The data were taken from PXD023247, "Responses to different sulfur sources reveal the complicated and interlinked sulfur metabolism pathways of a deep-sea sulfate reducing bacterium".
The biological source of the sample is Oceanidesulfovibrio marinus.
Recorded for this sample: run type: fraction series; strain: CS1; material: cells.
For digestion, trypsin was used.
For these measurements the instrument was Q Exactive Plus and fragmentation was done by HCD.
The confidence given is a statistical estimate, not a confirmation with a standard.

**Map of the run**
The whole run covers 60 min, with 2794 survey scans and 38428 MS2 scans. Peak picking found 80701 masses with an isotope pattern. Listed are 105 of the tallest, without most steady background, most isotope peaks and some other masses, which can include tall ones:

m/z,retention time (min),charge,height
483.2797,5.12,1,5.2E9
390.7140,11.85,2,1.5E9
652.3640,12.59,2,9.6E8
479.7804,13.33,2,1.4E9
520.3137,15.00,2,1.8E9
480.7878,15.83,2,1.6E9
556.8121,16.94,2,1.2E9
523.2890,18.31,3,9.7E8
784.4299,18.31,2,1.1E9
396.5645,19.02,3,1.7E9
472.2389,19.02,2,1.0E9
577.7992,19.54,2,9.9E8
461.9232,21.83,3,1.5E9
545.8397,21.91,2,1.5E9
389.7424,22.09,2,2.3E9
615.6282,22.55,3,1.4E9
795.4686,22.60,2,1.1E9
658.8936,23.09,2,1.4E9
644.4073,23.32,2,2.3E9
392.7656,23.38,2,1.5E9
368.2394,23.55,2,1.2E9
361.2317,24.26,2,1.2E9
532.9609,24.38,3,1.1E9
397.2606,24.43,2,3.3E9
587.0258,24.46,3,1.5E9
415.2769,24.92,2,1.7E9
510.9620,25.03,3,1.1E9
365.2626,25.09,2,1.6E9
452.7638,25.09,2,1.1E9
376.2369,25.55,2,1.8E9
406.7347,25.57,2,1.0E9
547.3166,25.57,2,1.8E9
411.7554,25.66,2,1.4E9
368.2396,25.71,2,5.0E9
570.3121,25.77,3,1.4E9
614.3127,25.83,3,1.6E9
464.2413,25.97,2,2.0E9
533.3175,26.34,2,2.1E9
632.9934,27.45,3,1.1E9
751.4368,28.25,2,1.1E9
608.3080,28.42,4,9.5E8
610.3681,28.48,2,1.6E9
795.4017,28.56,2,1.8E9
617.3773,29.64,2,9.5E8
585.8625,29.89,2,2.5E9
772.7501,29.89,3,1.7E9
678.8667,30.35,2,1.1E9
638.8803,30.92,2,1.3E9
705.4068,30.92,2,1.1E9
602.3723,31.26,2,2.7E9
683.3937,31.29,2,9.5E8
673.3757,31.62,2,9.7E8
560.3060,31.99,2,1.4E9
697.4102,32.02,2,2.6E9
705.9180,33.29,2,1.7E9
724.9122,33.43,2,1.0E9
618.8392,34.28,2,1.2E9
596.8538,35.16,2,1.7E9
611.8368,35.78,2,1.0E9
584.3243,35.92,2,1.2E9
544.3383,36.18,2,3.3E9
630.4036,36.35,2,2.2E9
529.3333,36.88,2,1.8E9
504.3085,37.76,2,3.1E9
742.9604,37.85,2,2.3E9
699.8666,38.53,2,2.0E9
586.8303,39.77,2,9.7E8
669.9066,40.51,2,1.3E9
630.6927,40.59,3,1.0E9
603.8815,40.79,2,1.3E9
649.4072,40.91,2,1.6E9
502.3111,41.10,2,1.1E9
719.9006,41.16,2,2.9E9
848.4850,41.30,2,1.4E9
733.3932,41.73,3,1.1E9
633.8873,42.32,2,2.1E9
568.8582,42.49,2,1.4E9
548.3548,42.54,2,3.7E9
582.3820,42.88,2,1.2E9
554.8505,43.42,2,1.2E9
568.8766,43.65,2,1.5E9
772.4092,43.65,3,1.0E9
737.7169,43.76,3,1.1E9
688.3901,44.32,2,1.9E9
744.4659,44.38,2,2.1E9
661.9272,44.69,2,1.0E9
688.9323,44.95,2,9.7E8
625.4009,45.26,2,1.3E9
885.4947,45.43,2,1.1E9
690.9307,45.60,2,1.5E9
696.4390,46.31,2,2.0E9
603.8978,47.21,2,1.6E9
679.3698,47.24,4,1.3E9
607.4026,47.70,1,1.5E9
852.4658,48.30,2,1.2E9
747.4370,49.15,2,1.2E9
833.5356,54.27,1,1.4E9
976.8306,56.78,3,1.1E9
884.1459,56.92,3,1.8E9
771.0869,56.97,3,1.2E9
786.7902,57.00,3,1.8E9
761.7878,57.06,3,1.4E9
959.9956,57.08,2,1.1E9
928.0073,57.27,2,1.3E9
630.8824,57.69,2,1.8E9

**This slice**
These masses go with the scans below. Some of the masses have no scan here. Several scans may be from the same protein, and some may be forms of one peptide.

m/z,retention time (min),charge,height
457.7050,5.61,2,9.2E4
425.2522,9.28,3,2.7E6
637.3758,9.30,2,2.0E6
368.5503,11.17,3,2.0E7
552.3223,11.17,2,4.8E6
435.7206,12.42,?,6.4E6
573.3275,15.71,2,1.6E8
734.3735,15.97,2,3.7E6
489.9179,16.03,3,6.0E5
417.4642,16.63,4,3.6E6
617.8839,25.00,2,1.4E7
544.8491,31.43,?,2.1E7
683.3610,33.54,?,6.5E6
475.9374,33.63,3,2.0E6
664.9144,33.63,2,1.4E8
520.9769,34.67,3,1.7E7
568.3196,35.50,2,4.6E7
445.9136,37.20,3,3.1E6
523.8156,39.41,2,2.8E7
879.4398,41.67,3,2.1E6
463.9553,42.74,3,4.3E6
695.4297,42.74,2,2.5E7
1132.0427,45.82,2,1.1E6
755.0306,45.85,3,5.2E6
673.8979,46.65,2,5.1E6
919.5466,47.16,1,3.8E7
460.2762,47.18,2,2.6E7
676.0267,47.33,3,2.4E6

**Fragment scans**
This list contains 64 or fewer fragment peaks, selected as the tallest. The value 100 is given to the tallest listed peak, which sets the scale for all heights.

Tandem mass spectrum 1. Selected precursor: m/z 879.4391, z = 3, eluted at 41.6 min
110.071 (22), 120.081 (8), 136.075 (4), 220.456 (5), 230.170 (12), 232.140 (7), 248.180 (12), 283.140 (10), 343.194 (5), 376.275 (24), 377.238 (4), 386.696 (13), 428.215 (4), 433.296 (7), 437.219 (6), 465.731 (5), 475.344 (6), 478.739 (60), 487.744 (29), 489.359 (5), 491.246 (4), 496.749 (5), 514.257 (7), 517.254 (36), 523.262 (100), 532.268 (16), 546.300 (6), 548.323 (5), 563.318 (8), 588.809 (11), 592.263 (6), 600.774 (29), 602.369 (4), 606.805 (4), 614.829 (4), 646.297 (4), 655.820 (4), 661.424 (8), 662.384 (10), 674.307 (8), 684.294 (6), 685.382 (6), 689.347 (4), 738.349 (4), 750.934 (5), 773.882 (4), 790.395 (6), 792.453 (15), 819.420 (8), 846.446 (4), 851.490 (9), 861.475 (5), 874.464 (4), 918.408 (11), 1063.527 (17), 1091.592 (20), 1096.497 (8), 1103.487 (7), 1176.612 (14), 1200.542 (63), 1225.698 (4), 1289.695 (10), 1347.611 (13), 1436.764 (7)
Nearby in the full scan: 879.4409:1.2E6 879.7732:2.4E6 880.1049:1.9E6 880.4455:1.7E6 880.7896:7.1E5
Peak annotations: 232.140 y2; 517.254 y5; 646.297 y6; 918.408 y9; 1103.487 y11; 1200.542 y12; 600.774 y12++; 1347.611 y13; 674.307 y13++; 491.246 b2; 689.347 b4; 790.395 b5; 1063.527 b8; 1176.612 b9; 1289.695 b10; 1436.764 b11; 592.263 y12-NH3++; 1225.698 b10-CH4SO; 283.140 PGQ internal; 120.081 F immonium; 230.170 whole tag
Candidate: (tmt)-M(ox)NPTTTTALLFPGQGSQEPGMGR
Estimated probability: 99%
Protein: Malonyl CoA-acyl carrier protein transacylase (E8L03_00730, A0ABX6NAB1)

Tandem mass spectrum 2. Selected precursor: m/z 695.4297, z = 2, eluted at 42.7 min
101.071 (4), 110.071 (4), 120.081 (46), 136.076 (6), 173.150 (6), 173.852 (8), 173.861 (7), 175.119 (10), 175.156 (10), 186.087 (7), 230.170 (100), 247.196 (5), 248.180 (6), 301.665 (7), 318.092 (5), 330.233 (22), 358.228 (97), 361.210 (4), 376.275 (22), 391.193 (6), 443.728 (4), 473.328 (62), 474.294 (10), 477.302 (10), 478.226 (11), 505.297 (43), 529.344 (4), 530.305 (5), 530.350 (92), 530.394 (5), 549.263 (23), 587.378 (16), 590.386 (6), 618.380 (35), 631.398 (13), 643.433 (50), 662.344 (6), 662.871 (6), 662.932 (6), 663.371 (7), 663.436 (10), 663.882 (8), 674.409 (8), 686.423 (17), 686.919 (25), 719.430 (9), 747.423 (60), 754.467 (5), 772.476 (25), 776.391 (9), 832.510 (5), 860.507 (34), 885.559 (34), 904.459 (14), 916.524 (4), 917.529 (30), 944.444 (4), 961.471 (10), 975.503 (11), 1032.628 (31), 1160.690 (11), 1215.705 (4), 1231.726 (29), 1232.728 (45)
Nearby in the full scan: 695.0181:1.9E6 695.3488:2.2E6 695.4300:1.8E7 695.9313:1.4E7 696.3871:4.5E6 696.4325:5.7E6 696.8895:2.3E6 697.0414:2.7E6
Peak annotations: 376.275 y1; 473.328 y2; 530.350 y3; 643.433 y4; 772.476 y5; 885.559 y6; 1032.628 y7; 358.228 b1; 505.297 b2; 618.380 b3; 747.423 b4; 860.507 b5; 917.529 b6; 754.467 y5-H2O; 330.233 a1; 477.302 a2; 590.386 a3; 719.430 a4; 832.510 a5; 686.423 prec-H2O++; 686.919 prec-NH3++; 101.071 Q immonium; 120.081 F immonium; 230.170 whole tag
Candidate: (tmt)-QFLELGPK(tmt)
Estimated probability: 99%
Protein: Malonyl CoA-acyl carrier protein transacylase (E8L03_00730, A0ABX6NAB1)

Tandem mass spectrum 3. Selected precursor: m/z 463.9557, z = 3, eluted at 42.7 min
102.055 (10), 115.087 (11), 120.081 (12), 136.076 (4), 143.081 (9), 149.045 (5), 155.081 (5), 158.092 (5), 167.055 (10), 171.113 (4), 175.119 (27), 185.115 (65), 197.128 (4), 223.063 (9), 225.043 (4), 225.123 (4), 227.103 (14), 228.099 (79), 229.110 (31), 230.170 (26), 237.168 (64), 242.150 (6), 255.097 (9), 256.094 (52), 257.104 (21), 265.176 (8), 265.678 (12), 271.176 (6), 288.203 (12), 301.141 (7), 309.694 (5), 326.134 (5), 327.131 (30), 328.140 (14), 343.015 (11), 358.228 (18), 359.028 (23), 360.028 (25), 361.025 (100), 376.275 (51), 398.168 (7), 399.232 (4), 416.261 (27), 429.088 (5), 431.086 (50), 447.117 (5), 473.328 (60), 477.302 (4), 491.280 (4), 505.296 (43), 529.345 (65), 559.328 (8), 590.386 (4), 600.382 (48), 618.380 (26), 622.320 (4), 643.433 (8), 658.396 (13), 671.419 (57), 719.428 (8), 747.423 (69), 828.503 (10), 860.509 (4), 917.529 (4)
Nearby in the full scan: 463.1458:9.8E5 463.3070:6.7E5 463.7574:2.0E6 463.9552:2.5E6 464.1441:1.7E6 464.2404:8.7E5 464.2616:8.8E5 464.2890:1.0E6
Same neutral mass as scan 2, at another charge and at about the same time. Recurring here: scan 2's b2, b3, b4, b5, b6, y1, y2 and y4.
Peak annotations: 376.275 y1; 473.328 y2; 237.168 y2++; 265.678 y3++; 643.433 y4; 358.228 b1; 505.296 b2; 618.380 b3; 747.423 b4; 860.509 b5; 917.529 b6; 477.302 a2; 590.386 a3; 719.428 a4; 102.055 E immonium; 120.081 F immonium; 230.170 whole tag
Candidate: (tmt)-QFLELGPK(tmt)
Estimated probability: 99%
Protein: Malonyl CoA-acyl carrier protein transacylase (E8L03_00730, A0ABX6NAB1)

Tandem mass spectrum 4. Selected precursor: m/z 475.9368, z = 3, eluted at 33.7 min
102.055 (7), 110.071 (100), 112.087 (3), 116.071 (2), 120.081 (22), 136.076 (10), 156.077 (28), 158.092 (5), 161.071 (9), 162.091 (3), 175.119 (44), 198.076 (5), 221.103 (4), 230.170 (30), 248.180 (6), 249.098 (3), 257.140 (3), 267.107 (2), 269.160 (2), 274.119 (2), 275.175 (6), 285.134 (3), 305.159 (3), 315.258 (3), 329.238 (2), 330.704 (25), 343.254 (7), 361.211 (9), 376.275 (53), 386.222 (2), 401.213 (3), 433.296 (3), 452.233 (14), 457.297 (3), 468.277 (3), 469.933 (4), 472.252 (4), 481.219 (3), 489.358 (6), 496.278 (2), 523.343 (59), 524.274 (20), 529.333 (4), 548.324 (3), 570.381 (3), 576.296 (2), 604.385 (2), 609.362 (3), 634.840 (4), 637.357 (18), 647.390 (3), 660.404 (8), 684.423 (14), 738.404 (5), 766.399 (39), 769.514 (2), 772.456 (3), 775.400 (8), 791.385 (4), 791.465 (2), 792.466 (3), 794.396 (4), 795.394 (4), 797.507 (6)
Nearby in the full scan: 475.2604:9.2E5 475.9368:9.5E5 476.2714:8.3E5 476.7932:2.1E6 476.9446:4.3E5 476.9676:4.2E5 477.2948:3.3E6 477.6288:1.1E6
Peak annotations: 376.275 y1; 523.343 y2; 660.404 y3; 330.704 y3++; 361.211 b1; 524.274 b2; 637.357 b3; 766.399 b4; 452.233 b5++; 386.222 y4-H2O++; 496.278 a2; 609.362 a3; 738.404 a4; 469.933 prec-H2O+++; 249.098 EH-H2O internal; 257.140 HF-CO internal; 267.107 EH internal; 285.134 HF internal; 102.055 E immonium; 110.071 H immonium; 120.081 F immonium; 136.076 Y immonium; 230.170 whole tag
Candidate: (tmt)-MYLEHFK(tmt)
Estimated probability: 99%
Protein: AAA family ATPase (E8L03_01620, A0ABX6NAU5)

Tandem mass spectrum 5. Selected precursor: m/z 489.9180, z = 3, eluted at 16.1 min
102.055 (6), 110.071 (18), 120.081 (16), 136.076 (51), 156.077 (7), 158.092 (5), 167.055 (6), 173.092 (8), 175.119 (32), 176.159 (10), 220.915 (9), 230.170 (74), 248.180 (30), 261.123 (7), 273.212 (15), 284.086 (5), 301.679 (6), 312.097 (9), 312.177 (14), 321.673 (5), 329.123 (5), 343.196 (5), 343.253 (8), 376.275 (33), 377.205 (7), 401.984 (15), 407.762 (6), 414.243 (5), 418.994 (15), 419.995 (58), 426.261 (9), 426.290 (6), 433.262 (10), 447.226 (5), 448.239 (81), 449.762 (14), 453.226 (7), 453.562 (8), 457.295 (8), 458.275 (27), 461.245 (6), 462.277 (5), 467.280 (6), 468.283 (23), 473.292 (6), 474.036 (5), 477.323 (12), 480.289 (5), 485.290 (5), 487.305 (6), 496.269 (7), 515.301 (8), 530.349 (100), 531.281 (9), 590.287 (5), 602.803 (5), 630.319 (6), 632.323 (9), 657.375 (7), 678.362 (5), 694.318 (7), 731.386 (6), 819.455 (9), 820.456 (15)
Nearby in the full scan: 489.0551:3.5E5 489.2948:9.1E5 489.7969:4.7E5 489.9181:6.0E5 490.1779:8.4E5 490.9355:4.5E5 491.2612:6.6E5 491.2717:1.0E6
Peak annotations: 175.119 y1; 461.245 y5; 590.287 y6; 731.386 b5; 158.092 y1-NH3; 102.055 E immonium; 120.081 F immonium; 230.170 whole tag
Candidate: (tmt)-QTNSAFEAASGR
Estimated probability: 90%
Protein: histidine kinase (E8L03_18350, A0ABX6NJB0)

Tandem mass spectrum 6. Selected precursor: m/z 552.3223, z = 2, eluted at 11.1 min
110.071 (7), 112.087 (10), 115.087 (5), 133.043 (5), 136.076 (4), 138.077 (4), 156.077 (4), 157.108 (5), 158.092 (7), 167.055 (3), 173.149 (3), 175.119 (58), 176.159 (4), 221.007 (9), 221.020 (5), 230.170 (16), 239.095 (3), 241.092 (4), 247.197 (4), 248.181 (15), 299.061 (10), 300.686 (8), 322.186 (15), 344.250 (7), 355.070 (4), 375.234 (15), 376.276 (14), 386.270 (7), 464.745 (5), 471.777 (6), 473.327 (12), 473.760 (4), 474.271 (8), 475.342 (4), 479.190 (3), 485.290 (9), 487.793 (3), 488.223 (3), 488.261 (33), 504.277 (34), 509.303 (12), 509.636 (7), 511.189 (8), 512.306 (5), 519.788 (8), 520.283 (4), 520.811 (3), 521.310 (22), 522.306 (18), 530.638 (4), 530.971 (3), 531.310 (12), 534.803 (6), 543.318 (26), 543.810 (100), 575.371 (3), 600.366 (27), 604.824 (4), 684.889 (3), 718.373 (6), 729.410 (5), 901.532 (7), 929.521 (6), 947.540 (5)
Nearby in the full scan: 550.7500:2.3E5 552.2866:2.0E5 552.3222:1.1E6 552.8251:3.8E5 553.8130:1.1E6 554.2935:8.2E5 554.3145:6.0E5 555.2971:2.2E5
Peak annotations: 175.119 y1; 375.234 y3; 504.277 y4; 718.373 y6; 386.270 b1; 600.366 b3; 729.410 b4; 929.521 b6; 157.108 y1-H2O; 158.092 y1-NH3; 901.532 a6; 543.318 prec-H2O++; 543.810 prec-NH3++; 112.087 R-NH3 immonium; 230.170 whole tag
Candidate: (tmt)-RVDESLR
Estimated probability: 80%
Protein: histidine kinase (E8L03_18350, A0ABX6NJB0), if the peptide is right

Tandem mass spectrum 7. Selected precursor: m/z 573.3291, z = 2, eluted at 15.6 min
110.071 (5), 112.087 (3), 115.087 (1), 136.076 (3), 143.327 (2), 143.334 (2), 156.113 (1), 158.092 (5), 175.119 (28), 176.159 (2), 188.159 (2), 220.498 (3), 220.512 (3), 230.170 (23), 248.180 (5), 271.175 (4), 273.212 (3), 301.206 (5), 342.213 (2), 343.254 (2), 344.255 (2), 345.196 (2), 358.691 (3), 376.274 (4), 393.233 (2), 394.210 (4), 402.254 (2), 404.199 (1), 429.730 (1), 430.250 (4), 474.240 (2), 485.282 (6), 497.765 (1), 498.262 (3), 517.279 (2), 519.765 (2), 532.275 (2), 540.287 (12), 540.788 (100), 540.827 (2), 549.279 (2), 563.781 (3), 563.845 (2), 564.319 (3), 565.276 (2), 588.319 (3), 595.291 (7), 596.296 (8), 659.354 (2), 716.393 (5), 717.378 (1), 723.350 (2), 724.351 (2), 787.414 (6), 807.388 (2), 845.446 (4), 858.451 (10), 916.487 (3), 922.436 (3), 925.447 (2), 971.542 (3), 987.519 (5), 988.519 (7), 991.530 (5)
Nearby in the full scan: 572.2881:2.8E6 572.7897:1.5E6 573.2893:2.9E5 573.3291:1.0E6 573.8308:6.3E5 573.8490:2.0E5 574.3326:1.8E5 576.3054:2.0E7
Peak annotations: 175.119 y1; 845.446 y9; 301.206 b1; 430.250 b2; 517.279 b3; 588.319 b4; 659.354 b5; 787.414 b7; 858.451 b8; 971.542 b9; 158.092 y1-NH3; 271.175 y2-NH3; 342.213 y3-NH3; 273.212 a1; 402.254 a2; 564.319 prec-H2O++; 112.087 R-NH3 immonium; 230.170 whole tag
Candidate: (tmt)-AESAAGAALR
Estimated probability: 99%
Protein: Malonyl CoA-acyl carrier protein transacylase (E8L03_00730, A0ABX6NAB1)

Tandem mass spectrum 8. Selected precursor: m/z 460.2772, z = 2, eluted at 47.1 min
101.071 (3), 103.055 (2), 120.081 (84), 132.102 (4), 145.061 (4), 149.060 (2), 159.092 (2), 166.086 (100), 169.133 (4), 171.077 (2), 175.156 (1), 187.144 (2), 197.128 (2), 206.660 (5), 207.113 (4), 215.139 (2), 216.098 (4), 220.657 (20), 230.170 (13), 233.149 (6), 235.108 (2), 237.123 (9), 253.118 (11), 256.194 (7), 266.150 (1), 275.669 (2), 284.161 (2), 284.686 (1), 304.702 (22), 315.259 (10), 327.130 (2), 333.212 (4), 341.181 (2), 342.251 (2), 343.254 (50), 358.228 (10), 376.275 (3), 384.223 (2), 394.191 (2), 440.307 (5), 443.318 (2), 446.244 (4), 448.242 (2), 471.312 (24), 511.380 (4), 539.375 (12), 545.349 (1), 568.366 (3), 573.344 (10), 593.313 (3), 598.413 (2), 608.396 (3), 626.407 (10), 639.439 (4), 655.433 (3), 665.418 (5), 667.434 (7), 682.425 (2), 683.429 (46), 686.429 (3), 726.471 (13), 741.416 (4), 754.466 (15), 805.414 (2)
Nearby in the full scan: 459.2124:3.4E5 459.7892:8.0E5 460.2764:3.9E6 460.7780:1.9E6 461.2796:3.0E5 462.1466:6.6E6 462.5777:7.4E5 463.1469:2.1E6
Peak annotations: 166.086 y1; 237.123 y2; 343.254 b1; 440.307 b2; 539.375 b3; 626.407 b4; 683.429 b5; 754.466 b6; 608.396 b4-H2O; 665.418 b5-H2O; 315.259 a1; 511.380 a3; 598.413 a4; 655.433 a5; 726.471 a6; 145.061 SG internal; 169.133 PV-CO internal; 197.128 PV internal; 216.098 SGA internal; 266.150 PVS-H2O internal; 284.161 PVS internal; 341.181 PVSG internal; 120.081 F immonium; 230.170 whole tag
Candidate: (tmt)-LPVSGAF
Estimated probability: 98%
Protein: Malonyl CoA-acyl carrier protein transacylase (E8L03_00730, A0ABX6NAB1)

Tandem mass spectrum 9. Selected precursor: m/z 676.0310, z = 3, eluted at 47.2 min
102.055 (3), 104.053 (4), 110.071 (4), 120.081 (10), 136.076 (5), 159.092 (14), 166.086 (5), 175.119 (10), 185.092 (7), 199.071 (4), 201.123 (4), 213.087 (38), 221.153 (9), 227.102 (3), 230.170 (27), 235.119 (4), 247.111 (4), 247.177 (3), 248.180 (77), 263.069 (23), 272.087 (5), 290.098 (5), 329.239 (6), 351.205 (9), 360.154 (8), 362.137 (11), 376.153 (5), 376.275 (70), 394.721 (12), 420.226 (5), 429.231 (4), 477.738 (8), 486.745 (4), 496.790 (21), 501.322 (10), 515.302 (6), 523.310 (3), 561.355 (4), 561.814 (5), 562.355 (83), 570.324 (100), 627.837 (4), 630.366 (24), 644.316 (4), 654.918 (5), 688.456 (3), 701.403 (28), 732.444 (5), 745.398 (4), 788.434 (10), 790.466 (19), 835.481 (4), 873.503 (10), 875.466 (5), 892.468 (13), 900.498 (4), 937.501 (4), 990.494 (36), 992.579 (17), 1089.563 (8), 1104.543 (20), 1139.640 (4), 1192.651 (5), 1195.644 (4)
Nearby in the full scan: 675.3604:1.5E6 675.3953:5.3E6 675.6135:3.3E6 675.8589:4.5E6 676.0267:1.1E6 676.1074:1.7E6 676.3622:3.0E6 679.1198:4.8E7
Peak annotations: 376.275 y1; 562.355 y2; 790.466 y4; 937.501 y5; 501.322 b3; 630.366 b4; 701.403 b5; 788.434 b6; 875.466 b7; 990.494 b8; 1089.563 b9; 873.503 y5-CH4SO; 272.087 SSD-H2O internal; 290.098 SSD internal; 362.137 DVM(ox) internal; 376.153 M(ox)DL internal; 102.055 E immonium; 104.053 M immonium; 159.092 W immonium; 230.170 whole tag
Candidate: (tmt)-SLAEASSDVM(ox)DLWK(tmt)
Estimated probability: 90%
Protein: Malonyl CoA-acyl carrier protein transacylase (E8L03_00730, A0ABX6NAB1)

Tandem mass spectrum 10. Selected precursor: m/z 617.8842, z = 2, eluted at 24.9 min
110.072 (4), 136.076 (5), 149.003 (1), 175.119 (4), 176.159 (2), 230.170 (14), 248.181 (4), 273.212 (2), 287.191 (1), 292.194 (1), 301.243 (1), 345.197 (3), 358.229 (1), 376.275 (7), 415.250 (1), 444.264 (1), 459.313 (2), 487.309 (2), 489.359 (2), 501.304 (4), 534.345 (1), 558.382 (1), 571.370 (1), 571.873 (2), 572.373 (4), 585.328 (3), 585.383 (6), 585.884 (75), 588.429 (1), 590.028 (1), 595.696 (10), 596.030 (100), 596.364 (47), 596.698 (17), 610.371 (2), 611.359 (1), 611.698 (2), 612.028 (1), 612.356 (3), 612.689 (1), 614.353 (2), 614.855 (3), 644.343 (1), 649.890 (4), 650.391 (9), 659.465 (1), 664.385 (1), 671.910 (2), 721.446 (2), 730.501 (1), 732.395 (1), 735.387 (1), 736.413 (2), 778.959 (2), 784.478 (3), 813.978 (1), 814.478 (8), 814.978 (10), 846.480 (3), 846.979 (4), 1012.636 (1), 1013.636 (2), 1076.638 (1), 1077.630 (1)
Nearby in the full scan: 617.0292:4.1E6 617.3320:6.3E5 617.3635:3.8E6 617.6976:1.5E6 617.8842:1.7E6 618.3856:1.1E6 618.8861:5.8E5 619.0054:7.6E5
Peak annotations: 376.275 y1; 489.359 y2; 588.429 y3; 659.465 y4; 730.501 y5; 287.191 b1; 358.229 b2; 585.884 prec-CH4SO++; 230.170 whole tag
Candidate: (tmt)-GAM(ox)AAVLK(tmt)
Estimated probability: 90%
Protein: Malonyl CoA-acyl carrier protein transacylase (E8L03_00730, A0ABX6NAB1)

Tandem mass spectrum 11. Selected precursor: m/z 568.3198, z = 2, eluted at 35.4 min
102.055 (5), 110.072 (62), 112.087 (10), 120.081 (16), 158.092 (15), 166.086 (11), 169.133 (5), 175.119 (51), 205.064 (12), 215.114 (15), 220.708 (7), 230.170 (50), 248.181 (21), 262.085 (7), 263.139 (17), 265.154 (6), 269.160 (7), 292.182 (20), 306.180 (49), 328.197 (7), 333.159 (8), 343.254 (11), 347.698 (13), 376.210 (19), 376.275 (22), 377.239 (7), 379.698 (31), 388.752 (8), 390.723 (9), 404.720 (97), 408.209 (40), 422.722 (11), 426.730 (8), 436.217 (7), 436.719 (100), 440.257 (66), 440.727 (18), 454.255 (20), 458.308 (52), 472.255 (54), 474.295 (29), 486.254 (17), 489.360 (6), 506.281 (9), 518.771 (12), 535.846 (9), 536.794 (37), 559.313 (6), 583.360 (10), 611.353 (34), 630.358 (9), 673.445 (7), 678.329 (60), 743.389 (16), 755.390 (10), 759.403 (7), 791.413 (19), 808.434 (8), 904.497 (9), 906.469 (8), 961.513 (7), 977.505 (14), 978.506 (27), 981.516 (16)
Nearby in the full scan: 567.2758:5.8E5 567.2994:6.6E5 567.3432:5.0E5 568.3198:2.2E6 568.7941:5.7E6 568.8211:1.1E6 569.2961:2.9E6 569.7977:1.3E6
Peak annotations: 175.119 y1; 458.308 y4; 630.358 y6; 759.403 y7; 377.239 b1; 506.281 b2; 678.329 b4; 791.413 b5; 904.497 b6; 961.513 b7; 158.092 y1-NH3; 215.114 y2-NH3; 328.197 y3-NH3; 559.313 prec-H2O++; 102.055 E immonium; 112.087 R-NH3 immonium; 120.081 F immonium; 230.170 whole tag
Candidate: (tmt)-FEGDILGR
Estimated probability: 99%
Protein: histidine kinase (E8L03_18350, A0ABX6NJB0)

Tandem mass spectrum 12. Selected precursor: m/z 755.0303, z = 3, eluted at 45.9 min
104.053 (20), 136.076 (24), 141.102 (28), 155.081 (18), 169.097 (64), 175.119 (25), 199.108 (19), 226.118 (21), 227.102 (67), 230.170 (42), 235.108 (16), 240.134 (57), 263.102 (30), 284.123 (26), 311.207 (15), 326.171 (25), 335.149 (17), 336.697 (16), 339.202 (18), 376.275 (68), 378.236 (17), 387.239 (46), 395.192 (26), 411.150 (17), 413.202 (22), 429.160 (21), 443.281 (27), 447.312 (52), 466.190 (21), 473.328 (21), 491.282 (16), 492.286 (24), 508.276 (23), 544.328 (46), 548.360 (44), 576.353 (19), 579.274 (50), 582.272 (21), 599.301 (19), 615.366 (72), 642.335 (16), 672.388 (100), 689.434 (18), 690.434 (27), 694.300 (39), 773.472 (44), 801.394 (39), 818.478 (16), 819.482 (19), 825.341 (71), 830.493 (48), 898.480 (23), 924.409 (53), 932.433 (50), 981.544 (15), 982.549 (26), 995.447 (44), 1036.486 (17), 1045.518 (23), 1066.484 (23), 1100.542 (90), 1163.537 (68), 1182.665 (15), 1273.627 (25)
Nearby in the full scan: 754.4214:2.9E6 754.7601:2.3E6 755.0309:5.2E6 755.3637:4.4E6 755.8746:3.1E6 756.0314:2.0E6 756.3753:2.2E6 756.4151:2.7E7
Peak annotations: 175.119 y1; 335.149 y2; 466.190 y3; 579.274 y4; 694.300 y5; 825.341 y6; 924.409 y7; 995.447 y8; 1066.484 y9; 1163.537 y10; 582.272 y10++; 443.281 b2; 544.328 b3; 615.366 b4; 672.388 b5; 898.480 b7; 1100.542 b9; 226.118 AGP internal; 240.134 PAA internal; 284.123 GPE internal; 339.202 PAAV internal; 429.160 PESD internal; 104.053 M immonium; 230.170 whole tag
Candidate: (tmt)-NVTAGPESDPAAVMDIMC(cam)R
Estimated probability: 99%
Protein: Malonyl CoA-acyl carrier protein transacylase (E8L03_00730, A0ABX6NAB1)

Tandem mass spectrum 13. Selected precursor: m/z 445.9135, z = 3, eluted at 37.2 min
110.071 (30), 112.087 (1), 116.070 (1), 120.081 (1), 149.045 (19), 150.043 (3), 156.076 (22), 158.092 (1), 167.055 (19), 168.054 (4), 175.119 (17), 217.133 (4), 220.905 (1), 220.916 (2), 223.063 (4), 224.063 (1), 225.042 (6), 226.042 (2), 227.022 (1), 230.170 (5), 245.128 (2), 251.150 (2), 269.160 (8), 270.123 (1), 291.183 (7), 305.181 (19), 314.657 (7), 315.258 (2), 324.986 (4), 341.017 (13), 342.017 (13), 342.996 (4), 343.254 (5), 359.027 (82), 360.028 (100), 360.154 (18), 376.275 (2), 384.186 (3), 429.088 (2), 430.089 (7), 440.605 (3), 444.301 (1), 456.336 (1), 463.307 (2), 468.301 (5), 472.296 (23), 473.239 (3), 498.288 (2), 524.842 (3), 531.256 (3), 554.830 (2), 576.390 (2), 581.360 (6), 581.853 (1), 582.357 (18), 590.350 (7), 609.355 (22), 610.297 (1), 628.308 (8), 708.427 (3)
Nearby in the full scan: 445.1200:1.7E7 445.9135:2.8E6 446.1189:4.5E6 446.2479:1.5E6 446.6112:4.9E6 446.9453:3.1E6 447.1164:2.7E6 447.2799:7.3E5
Peak annotations: 156.076 y1; 269.160 y2; 384.186 y3; 531.256 y4; 628.308 y5; 314.657 y5++; 343.254 b1; 472.296 b2; 609.355 b3; 305.181 b3++; 708.427 b4; 251.150 y2-H2O; 610.297 y5-H2O; 315.258 a1; 444.301 a2; 581.360 a3; 360.154 PFD internal; 473.239 PFDL internal; 110.071 H immonium; 120.081 F immonium; 230.170 whole tag
Candidate: (tmt)-LEHVPFDLH
Estimated probability: 99%
Protein: histidine kinase (E8L03_18350, A0ABX6NJB0)

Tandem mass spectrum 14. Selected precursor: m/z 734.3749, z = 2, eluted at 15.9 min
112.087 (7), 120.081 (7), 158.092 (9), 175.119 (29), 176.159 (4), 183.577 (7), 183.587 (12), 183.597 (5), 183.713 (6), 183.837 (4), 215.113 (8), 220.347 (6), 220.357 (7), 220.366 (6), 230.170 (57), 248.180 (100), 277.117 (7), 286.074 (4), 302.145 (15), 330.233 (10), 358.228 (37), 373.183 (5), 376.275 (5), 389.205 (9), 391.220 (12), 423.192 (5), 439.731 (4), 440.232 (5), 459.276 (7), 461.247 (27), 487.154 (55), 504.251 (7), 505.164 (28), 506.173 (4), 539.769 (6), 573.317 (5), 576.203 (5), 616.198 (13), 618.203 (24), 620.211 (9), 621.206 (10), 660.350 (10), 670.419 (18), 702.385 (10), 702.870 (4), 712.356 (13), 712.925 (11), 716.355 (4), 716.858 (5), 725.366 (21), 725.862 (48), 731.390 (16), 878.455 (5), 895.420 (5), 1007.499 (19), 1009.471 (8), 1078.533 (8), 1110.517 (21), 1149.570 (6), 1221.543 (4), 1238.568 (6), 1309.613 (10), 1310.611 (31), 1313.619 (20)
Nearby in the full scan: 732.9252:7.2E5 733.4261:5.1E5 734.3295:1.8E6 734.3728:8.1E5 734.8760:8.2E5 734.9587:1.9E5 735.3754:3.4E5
Same neutral mass as scan 5, at another charge and at about the same time. Shared peaks include that scan's b5, y1 and y5.
Peak annotations: 175.119 y1; 461.247 y5; 895.420 y9; 1009.471 y10; 1110.517 y11; 358.228 b1; 459.276 b2; 573.317 b3; 660.350 b4; 731.390 b5; 878.455 b6; 1007.499 b7; 1078.533 b8; 1149.570 b9; 158.092 y1-NH3; 215.113 y2-NH3; 302.145 y3-NH3; 373.183 y4-NH3; 330.233 a1; 725.366 prec-H2O++; 725.862 prec-NH3++; 112.087 R-NH3 immonium; 120.081 F immonium; 230.170 whole tag
Candidate: (tmt)-QTNSAFEAASGR
Estimated probability: 99%
Protein: histidine kinase (E8L03_18350, A0ABX6NJB0)

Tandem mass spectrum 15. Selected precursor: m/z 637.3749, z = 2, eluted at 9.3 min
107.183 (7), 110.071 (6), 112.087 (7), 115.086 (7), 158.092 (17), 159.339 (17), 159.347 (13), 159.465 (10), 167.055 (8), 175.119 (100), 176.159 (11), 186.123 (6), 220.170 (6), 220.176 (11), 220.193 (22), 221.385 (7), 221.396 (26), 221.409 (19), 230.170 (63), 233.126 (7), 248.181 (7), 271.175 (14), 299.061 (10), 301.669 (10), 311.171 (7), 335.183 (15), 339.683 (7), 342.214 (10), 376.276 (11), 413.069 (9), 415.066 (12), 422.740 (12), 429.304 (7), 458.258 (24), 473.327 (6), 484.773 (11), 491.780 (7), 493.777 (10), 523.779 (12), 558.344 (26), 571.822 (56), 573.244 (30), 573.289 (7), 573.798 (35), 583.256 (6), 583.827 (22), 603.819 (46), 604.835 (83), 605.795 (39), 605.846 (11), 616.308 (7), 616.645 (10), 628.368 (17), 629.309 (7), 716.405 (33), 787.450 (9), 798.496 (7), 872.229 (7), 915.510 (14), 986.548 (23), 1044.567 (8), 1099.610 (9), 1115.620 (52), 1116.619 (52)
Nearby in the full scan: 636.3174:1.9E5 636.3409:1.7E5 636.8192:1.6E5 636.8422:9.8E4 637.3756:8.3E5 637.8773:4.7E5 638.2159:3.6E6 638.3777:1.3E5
Relative to scan 7, the neutral mass is about 128.09 Da heavier. Recurring here: scan 7's y1. Moved by the same mass: that scan's b1 to 429.304 (b2 here), b2 to 558.344 (b3 here), b5 to 787.450 (b6 here), b7 to 915.510 (b8 here), b8 to 986.548 (b9 here).
Peak annotations: 175.119 y1; 429.304 b2; 558.344 b3; 787.450 b6; 422.740 b7++; 915.510 b8; 458.258 b8++; 986.548 b9; 493.777 b9++; 158.092 y1-NH3; 271.175 y2-NH3; 342.214 y3-NH3; 484.773 b9-H2O++; 628.368 prec-H2O++; 112.087 R-NH3 immonium; 230.170 whole tag
Candidate: (tmt)-KAESAAGAALR
Estimated probability: 85%
Protein: Malonyl CoA-acyl carrier protein transacylase (E8L03_00730, A0ABX6NAB1)

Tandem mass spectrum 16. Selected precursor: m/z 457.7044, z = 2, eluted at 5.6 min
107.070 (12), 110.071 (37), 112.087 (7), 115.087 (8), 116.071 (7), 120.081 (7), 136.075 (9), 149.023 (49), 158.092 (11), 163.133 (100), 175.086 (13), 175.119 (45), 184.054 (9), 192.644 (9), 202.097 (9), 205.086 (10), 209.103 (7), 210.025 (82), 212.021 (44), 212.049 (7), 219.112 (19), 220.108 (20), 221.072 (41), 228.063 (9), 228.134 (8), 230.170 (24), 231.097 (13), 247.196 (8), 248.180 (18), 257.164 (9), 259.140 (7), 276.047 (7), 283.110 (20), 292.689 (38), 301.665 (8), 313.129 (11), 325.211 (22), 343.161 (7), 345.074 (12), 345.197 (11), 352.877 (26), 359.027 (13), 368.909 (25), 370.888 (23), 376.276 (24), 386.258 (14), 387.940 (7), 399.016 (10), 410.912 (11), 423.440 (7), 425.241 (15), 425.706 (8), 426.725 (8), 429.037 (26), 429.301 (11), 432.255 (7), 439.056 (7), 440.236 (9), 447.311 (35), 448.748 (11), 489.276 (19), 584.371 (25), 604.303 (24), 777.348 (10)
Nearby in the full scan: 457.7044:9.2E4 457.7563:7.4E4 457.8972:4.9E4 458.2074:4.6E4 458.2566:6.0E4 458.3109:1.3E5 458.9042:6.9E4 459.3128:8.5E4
Peak annotations: nothing assigned
Candidate: no confident match

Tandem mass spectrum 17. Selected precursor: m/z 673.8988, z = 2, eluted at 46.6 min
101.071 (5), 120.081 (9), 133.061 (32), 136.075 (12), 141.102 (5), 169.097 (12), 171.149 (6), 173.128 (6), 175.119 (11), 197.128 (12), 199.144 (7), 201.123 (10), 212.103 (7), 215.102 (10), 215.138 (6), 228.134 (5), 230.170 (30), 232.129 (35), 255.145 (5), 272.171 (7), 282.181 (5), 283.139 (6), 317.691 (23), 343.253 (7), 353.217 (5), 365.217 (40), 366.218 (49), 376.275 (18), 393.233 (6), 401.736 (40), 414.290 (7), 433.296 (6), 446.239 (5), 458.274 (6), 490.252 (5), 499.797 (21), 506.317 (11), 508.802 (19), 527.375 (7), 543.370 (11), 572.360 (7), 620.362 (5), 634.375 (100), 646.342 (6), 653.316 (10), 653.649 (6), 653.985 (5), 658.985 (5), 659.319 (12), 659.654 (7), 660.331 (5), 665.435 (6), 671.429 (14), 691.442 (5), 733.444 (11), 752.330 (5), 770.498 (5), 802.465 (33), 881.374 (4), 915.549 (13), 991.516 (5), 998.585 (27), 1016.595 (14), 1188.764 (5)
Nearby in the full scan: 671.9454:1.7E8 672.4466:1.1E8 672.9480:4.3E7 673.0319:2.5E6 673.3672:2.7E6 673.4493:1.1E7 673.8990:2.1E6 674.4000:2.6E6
Peak annotations: 133.061 y1; 232.129 y2; 393.233 b1; 506.317 b2; 634.375 b3; 802.465 b5; 915.549 b6; 1016.595 b7; 215.102 y2-NH3; 998.585 b7-H2O; 282.181 PAL internal; 101.071 Q immonium; 136.075 Y immonium; 230.170 whole tag
Candidate: (tmt)-YLQPALTVVN
Estimated probability: 99%
Protein: Malonyl CoA-acyl carrier protein transacylase (E8L03_00730, A0ABX6NAB1)

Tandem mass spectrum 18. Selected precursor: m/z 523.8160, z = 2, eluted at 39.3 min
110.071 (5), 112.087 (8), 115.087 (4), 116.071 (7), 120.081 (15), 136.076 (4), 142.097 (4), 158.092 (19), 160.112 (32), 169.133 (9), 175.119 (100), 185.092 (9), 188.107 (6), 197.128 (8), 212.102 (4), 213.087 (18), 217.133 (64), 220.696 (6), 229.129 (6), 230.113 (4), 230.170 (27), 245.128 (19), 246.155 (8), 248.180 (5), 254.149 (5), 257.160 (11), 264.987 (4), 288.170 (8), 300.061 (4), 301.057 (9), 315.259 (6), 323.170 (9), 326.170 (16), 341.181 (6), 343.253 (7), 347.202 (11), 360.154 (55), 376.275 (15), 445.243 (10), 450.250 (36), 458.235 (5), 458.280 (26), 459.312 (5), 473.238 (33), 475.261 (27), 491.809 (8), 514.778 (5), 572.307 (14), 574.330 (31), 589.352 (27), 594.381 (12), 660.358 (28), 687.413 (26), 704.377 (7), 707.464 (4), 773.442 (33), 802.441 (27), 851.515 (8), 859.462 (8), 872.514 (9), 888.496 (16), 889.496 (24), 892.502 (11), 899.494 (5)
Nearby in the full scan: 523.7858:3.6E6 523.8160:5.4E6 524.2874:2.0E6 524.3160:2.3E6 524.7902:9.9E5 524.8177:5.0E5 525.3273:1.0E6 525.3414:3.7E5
Peak annotations: 175.119 y1; 589.352 y5; 704.377 y6; 343.253 b1; 458.280 b2; 660.358 b4; 773.442 b5; 872.514 b6; 158.092 y1-NH3; 257.160 y2-NH3; 315.259 a1; 112.087 R-NH3 immonium; 230.170 whole tag
Candidate: (tmt)-LDMALVR
Estimated probability: 95%
Protein: EAL domain-containing protein (E8L03_16205, A0ABX6NII4)

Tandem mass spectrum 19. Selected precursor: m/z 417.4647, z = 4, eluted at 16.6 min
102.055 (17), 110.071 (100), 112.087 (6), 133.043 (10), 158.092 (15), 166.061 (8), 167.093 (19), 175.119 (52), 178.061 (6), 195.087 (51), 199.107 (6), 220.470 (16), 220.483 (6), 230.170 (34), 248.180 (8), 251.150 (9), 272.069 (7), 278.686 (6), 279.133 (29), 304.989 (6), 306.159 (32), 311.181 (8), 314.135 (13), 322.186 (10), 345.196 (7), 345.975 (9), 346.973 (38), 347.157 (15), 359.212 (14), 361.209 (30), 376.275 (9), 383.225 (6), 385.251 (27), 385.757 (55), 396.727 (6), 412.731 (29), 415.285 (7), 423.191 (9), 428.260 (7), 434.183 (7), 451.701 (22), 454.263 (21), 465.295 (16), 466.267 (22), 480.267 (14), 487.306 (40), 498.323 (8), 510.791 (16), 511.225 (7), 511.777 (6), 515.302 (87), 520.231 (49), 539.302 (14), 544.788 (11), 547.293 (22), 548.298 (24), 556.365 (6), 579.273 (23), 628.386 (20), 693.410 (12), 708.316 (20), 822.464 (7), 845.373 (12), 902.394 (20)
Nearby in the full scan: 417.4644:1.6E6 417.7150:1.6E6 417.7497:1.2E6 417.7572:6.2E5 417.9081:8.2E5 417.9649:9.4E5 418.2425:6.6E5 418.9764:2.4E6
Peak annotations: 175.119 y1; 306.159 y2; 579.273 y4; 708.316 y5; 845.373 y6; 423.191 y6++; 902.394 y7; 451.701 y7++; 520.231 y8++; 347.157 y8+++; 359.212 b1; 515.302 b3; 628.386 b4; 383.225 b5++; 822.464 b6; 480.267 b7++; 544.788 b8++; 158.092 y1-NH3; 511.225 y8-H2O++; 487.306 a3; 167.093 HG-CO internal; 195.087 HG internal; 251.150 IH internal; 102.055 E immonium; 110.071 H immonium; 112.087 R-NH3 immonium; 133.043 C(cam) immonium; 230.170 whole tag
Candidate: (tmt)-EGVIHGHEC(cam)LMR
Estimated probability: 99%
Protein: EAL domain-containing protein (E8L03_16205, A0ABX6NII4)

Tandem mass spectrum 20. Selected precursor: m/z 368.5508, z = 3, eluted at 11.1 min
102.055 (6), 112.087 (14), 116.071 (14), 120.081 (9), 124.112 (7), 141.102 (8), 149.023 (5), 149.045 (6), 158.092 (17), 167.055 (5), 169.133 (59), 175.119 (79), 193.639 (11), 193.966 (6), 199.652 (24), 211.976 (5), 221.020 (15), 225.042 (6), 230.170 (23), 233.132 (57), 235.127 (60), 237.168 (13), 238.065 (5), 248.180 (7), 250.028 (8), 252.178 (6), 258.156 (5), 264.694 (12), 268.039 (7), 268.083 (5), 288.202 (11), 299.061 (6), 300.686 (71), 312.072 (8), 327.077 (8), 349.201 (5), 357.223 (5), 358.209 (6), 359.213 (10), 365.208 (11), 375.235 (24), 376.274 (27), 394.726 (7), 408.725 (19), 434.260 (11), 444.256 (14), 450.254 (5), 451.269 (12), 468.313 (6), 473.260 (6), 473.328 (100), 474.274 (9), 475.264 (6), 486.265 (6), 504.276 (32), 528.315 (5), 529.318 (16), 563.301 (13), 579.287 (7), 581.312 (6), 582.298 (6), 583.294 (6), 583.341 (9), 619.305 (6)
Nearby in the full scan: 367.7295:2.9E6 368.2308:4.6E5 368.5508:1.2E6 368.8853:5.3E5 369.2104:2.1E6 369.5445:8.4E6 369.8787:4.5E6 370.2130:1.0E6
Peak annotations: 175.119 y1; 288.202 y2; 375.235 y3; 504.276 y4; 619.305 y5; 193.639 b1++; 300.686 b3++; 365.208 b4++; 408.725 b5++; 158.092 y1-NH3; 357.223 y3-H2O; 358.209 y3-NH3; 486.265 y4-H2O; 468.313 b2-NH3; 583.341 b3-NH3; 102.055 E immonium; 112.087 R-NH3 immonium; 230.170 whole tag
Candidate: (tmt)-RVDESLR
Estimated probability: 99%
Protein: histidine kinase (E8L03_18350, A0ABX6NJB0)

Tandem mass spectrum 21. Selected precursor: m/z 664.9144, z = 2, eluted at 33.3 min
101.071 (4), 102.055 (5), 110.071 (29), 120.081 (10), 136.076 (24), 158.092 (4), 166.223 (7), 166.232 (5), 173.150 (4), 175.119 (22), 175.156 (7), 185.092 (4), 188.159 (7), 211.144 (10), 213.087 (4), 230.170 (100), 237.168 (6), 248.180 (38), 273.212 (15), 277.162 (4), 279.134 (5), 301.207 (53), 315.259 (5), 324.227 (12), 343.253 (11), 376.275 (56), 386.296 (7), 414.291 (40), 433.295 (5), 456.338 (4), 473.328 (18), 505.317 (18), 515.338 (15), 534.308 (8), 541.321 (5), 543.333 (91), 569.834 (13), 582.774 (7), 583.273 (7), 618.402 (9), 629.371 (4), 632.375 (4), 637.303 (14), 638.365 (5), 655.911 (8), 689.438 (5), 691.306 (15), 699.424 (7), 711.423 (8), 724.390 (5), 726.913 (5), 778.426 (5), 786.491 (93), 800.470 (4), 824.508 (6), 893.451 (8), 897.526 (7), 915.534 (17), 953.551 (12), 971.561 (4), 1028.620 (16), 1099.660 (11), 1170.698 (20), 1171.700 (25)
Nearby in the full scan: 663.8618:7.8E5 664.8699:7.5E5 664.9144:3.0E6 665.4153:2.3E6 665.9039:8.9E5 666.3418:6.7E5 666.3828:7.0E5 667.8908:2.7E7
Peak annotations: 376.275 y1; 505.317 y2; 618.402 y3; 689.438 y4; 786.491 y5; 915.534 y6; 1028.620 y7; 301.207 b1; 414.291 b2; 543.333 b3; 711.423 b5; 824.508 b6; 953.551 b7; 897.526 y6-H2O; 273.212 a1; 386.296 a2; 515.338 a3; 655.911 prec-H2O++; 102.055 E immonium; 230.170 whole tag
Candidate: (tmt)-ALEPALEK(tmt)
Estimated probability: 99%
Protein: Malonyl CoA-acyl carrier protein transacylase (E8L03_00730, A0ABX6NAB1)

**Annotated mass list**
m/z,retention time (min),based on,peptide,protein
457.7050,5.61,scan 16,unassigned,-
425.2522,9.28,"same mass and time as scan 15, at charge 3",(tmt)-KAESAAGAALR,Malonyl CoA-acyl carrier protein transacylase (A0ABX6NAB1)
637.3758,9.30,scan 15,(tmt)-KAESAAGAALR,Malonyl CoA-acyl carrier protein transacylase (A0ABX6NAB1)
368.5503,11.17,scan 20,(tmt)-RVDESLR,histidine kinase (A0ABX6NJB0)
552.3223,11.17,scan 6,(tmt)-RVDESLR (uncertain),"histidine kinase (A0ABX6NJB0), if the peptide is right"
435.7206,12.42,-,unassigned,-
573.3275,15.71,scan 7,(tmt)-AESAAGAALR,Malonyl CoA-acyl carrier protein transacylase (A0ABX6NAB1)
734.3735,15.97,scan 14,(tmt)-QTNSAFEAASGR,histidine kinase (A0ABX6NJB0)
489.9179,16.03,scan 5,(tmt)-QTNSAFEAASGR,histidine kinase (A0ABX6NJB0)
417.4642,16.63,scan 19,(tmt)-EGVIHGHEC(cam)LMR,EAL domain-containing protein (A0ABX6NII4)
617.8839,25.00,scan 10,(tmt)-GAM(ox)AAVLK(tmt),Malonyl CoA-acyl carrier protein transacylase (A0ABX6NAB1)
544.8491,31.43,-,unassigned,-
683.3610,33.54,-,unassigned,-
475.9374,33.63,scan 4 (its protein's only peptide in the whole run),(tmt)-MYLEHFK(tmt),AAA family ATPase (A0ABX6NAU5) (rests on one peptide)
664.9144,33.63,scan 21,(tmt)-ALEPALEK(tmt),Malonyl CoA-acyl carrier protein transacylase (A0ABX6NAB1)
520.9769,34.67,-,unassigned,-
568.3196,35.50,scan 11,(tmt)-FEGDILGR,histidine kinase (A0ABX6NJB0)
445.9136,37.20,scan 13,(tmt)-LEHVPFDLH,histidine kinase (A0ABX6NJB0)
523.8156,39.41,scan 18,(tmt)-LDMALVR,EAL domain-containing protein (A0ABX6NII4)
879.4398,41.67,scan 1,(tmt)-M(ox)NPTTTTALLFPGQGSQEPGMGR,Malonyl CoA-acyl carrier protein transacylase (A0ABX6NAB1)
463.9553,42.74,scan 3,(tmt)-QFLELGPK(tmt),Malonyl CoA-acyl carrier protein transacylase (A0ABX6NAB1)
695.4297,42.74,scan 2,(tmt)-QFLELGPK(tmt),Malonyl CoA-acyl carrier protein transacylase (A0ABX6NAB1)
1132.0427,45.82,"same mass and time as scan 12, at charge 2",(tmt)-NVTAGPESDPAAVMDIMC(cam)R,Malonyl CoA-acyl carrier protein transacylase (A0ABX6NAB1)
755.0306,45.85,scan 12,(tmt)-NVTAGPESDPAAVMDIMC(cam)R,Malonyl CoA-acyl carrier protein transacylase (A0ABX6NAB1)
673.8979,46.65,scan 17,(tmt)-YLQPALTVVN,Malonyl CoA-acyl carrier protein transacylase (A0ABX6NAB1)
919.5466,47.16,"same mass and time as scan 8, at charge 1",(tmt)-LPVSGAF,Malonyl CoA-acyl carrier protein transacylase (A0ABX6NAB1)
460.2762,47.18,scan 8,(tmt)-LPVSGAF,Malonyl CoA-acyl carrier protein transacylase (A0ABX6NAB1)
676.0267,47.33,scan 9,(tmt)-SLAEASSDVM(ox)DLWK(tmt),Malonyl CoA-acyl carrier protein transacylase (A0ABX6NAB1)

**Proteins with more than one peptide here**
- Scans 1, 2, 3, 7, 8, 9, 10, 12, 15, 17 and 21: 10 peptides of Malonyl CoA-acyl carrier protein transacylase (E8L03_00730, A0ABX6NAB1). These scans cover residues 1-48, 64-73, 79-86, 135-142, 200-206, 237-255 and 277-284 of its 318 residues.
- Scans 5, 11, 13, 14 and 20: 4 peptides of histidine kinase (E8L03_18350, A0ABX6NJB0). These scans cover residues 119-126, 155-161, 306-317 and 524-532 of its 983 residues. Scan 6 may belong here too.
- Scans 18 and 19: 2 peptides of EAL domain-containing protein (E8L03_16205, A0ABX6NII4). These scans cover residues 134-145 and 281-287 of its 355 residues.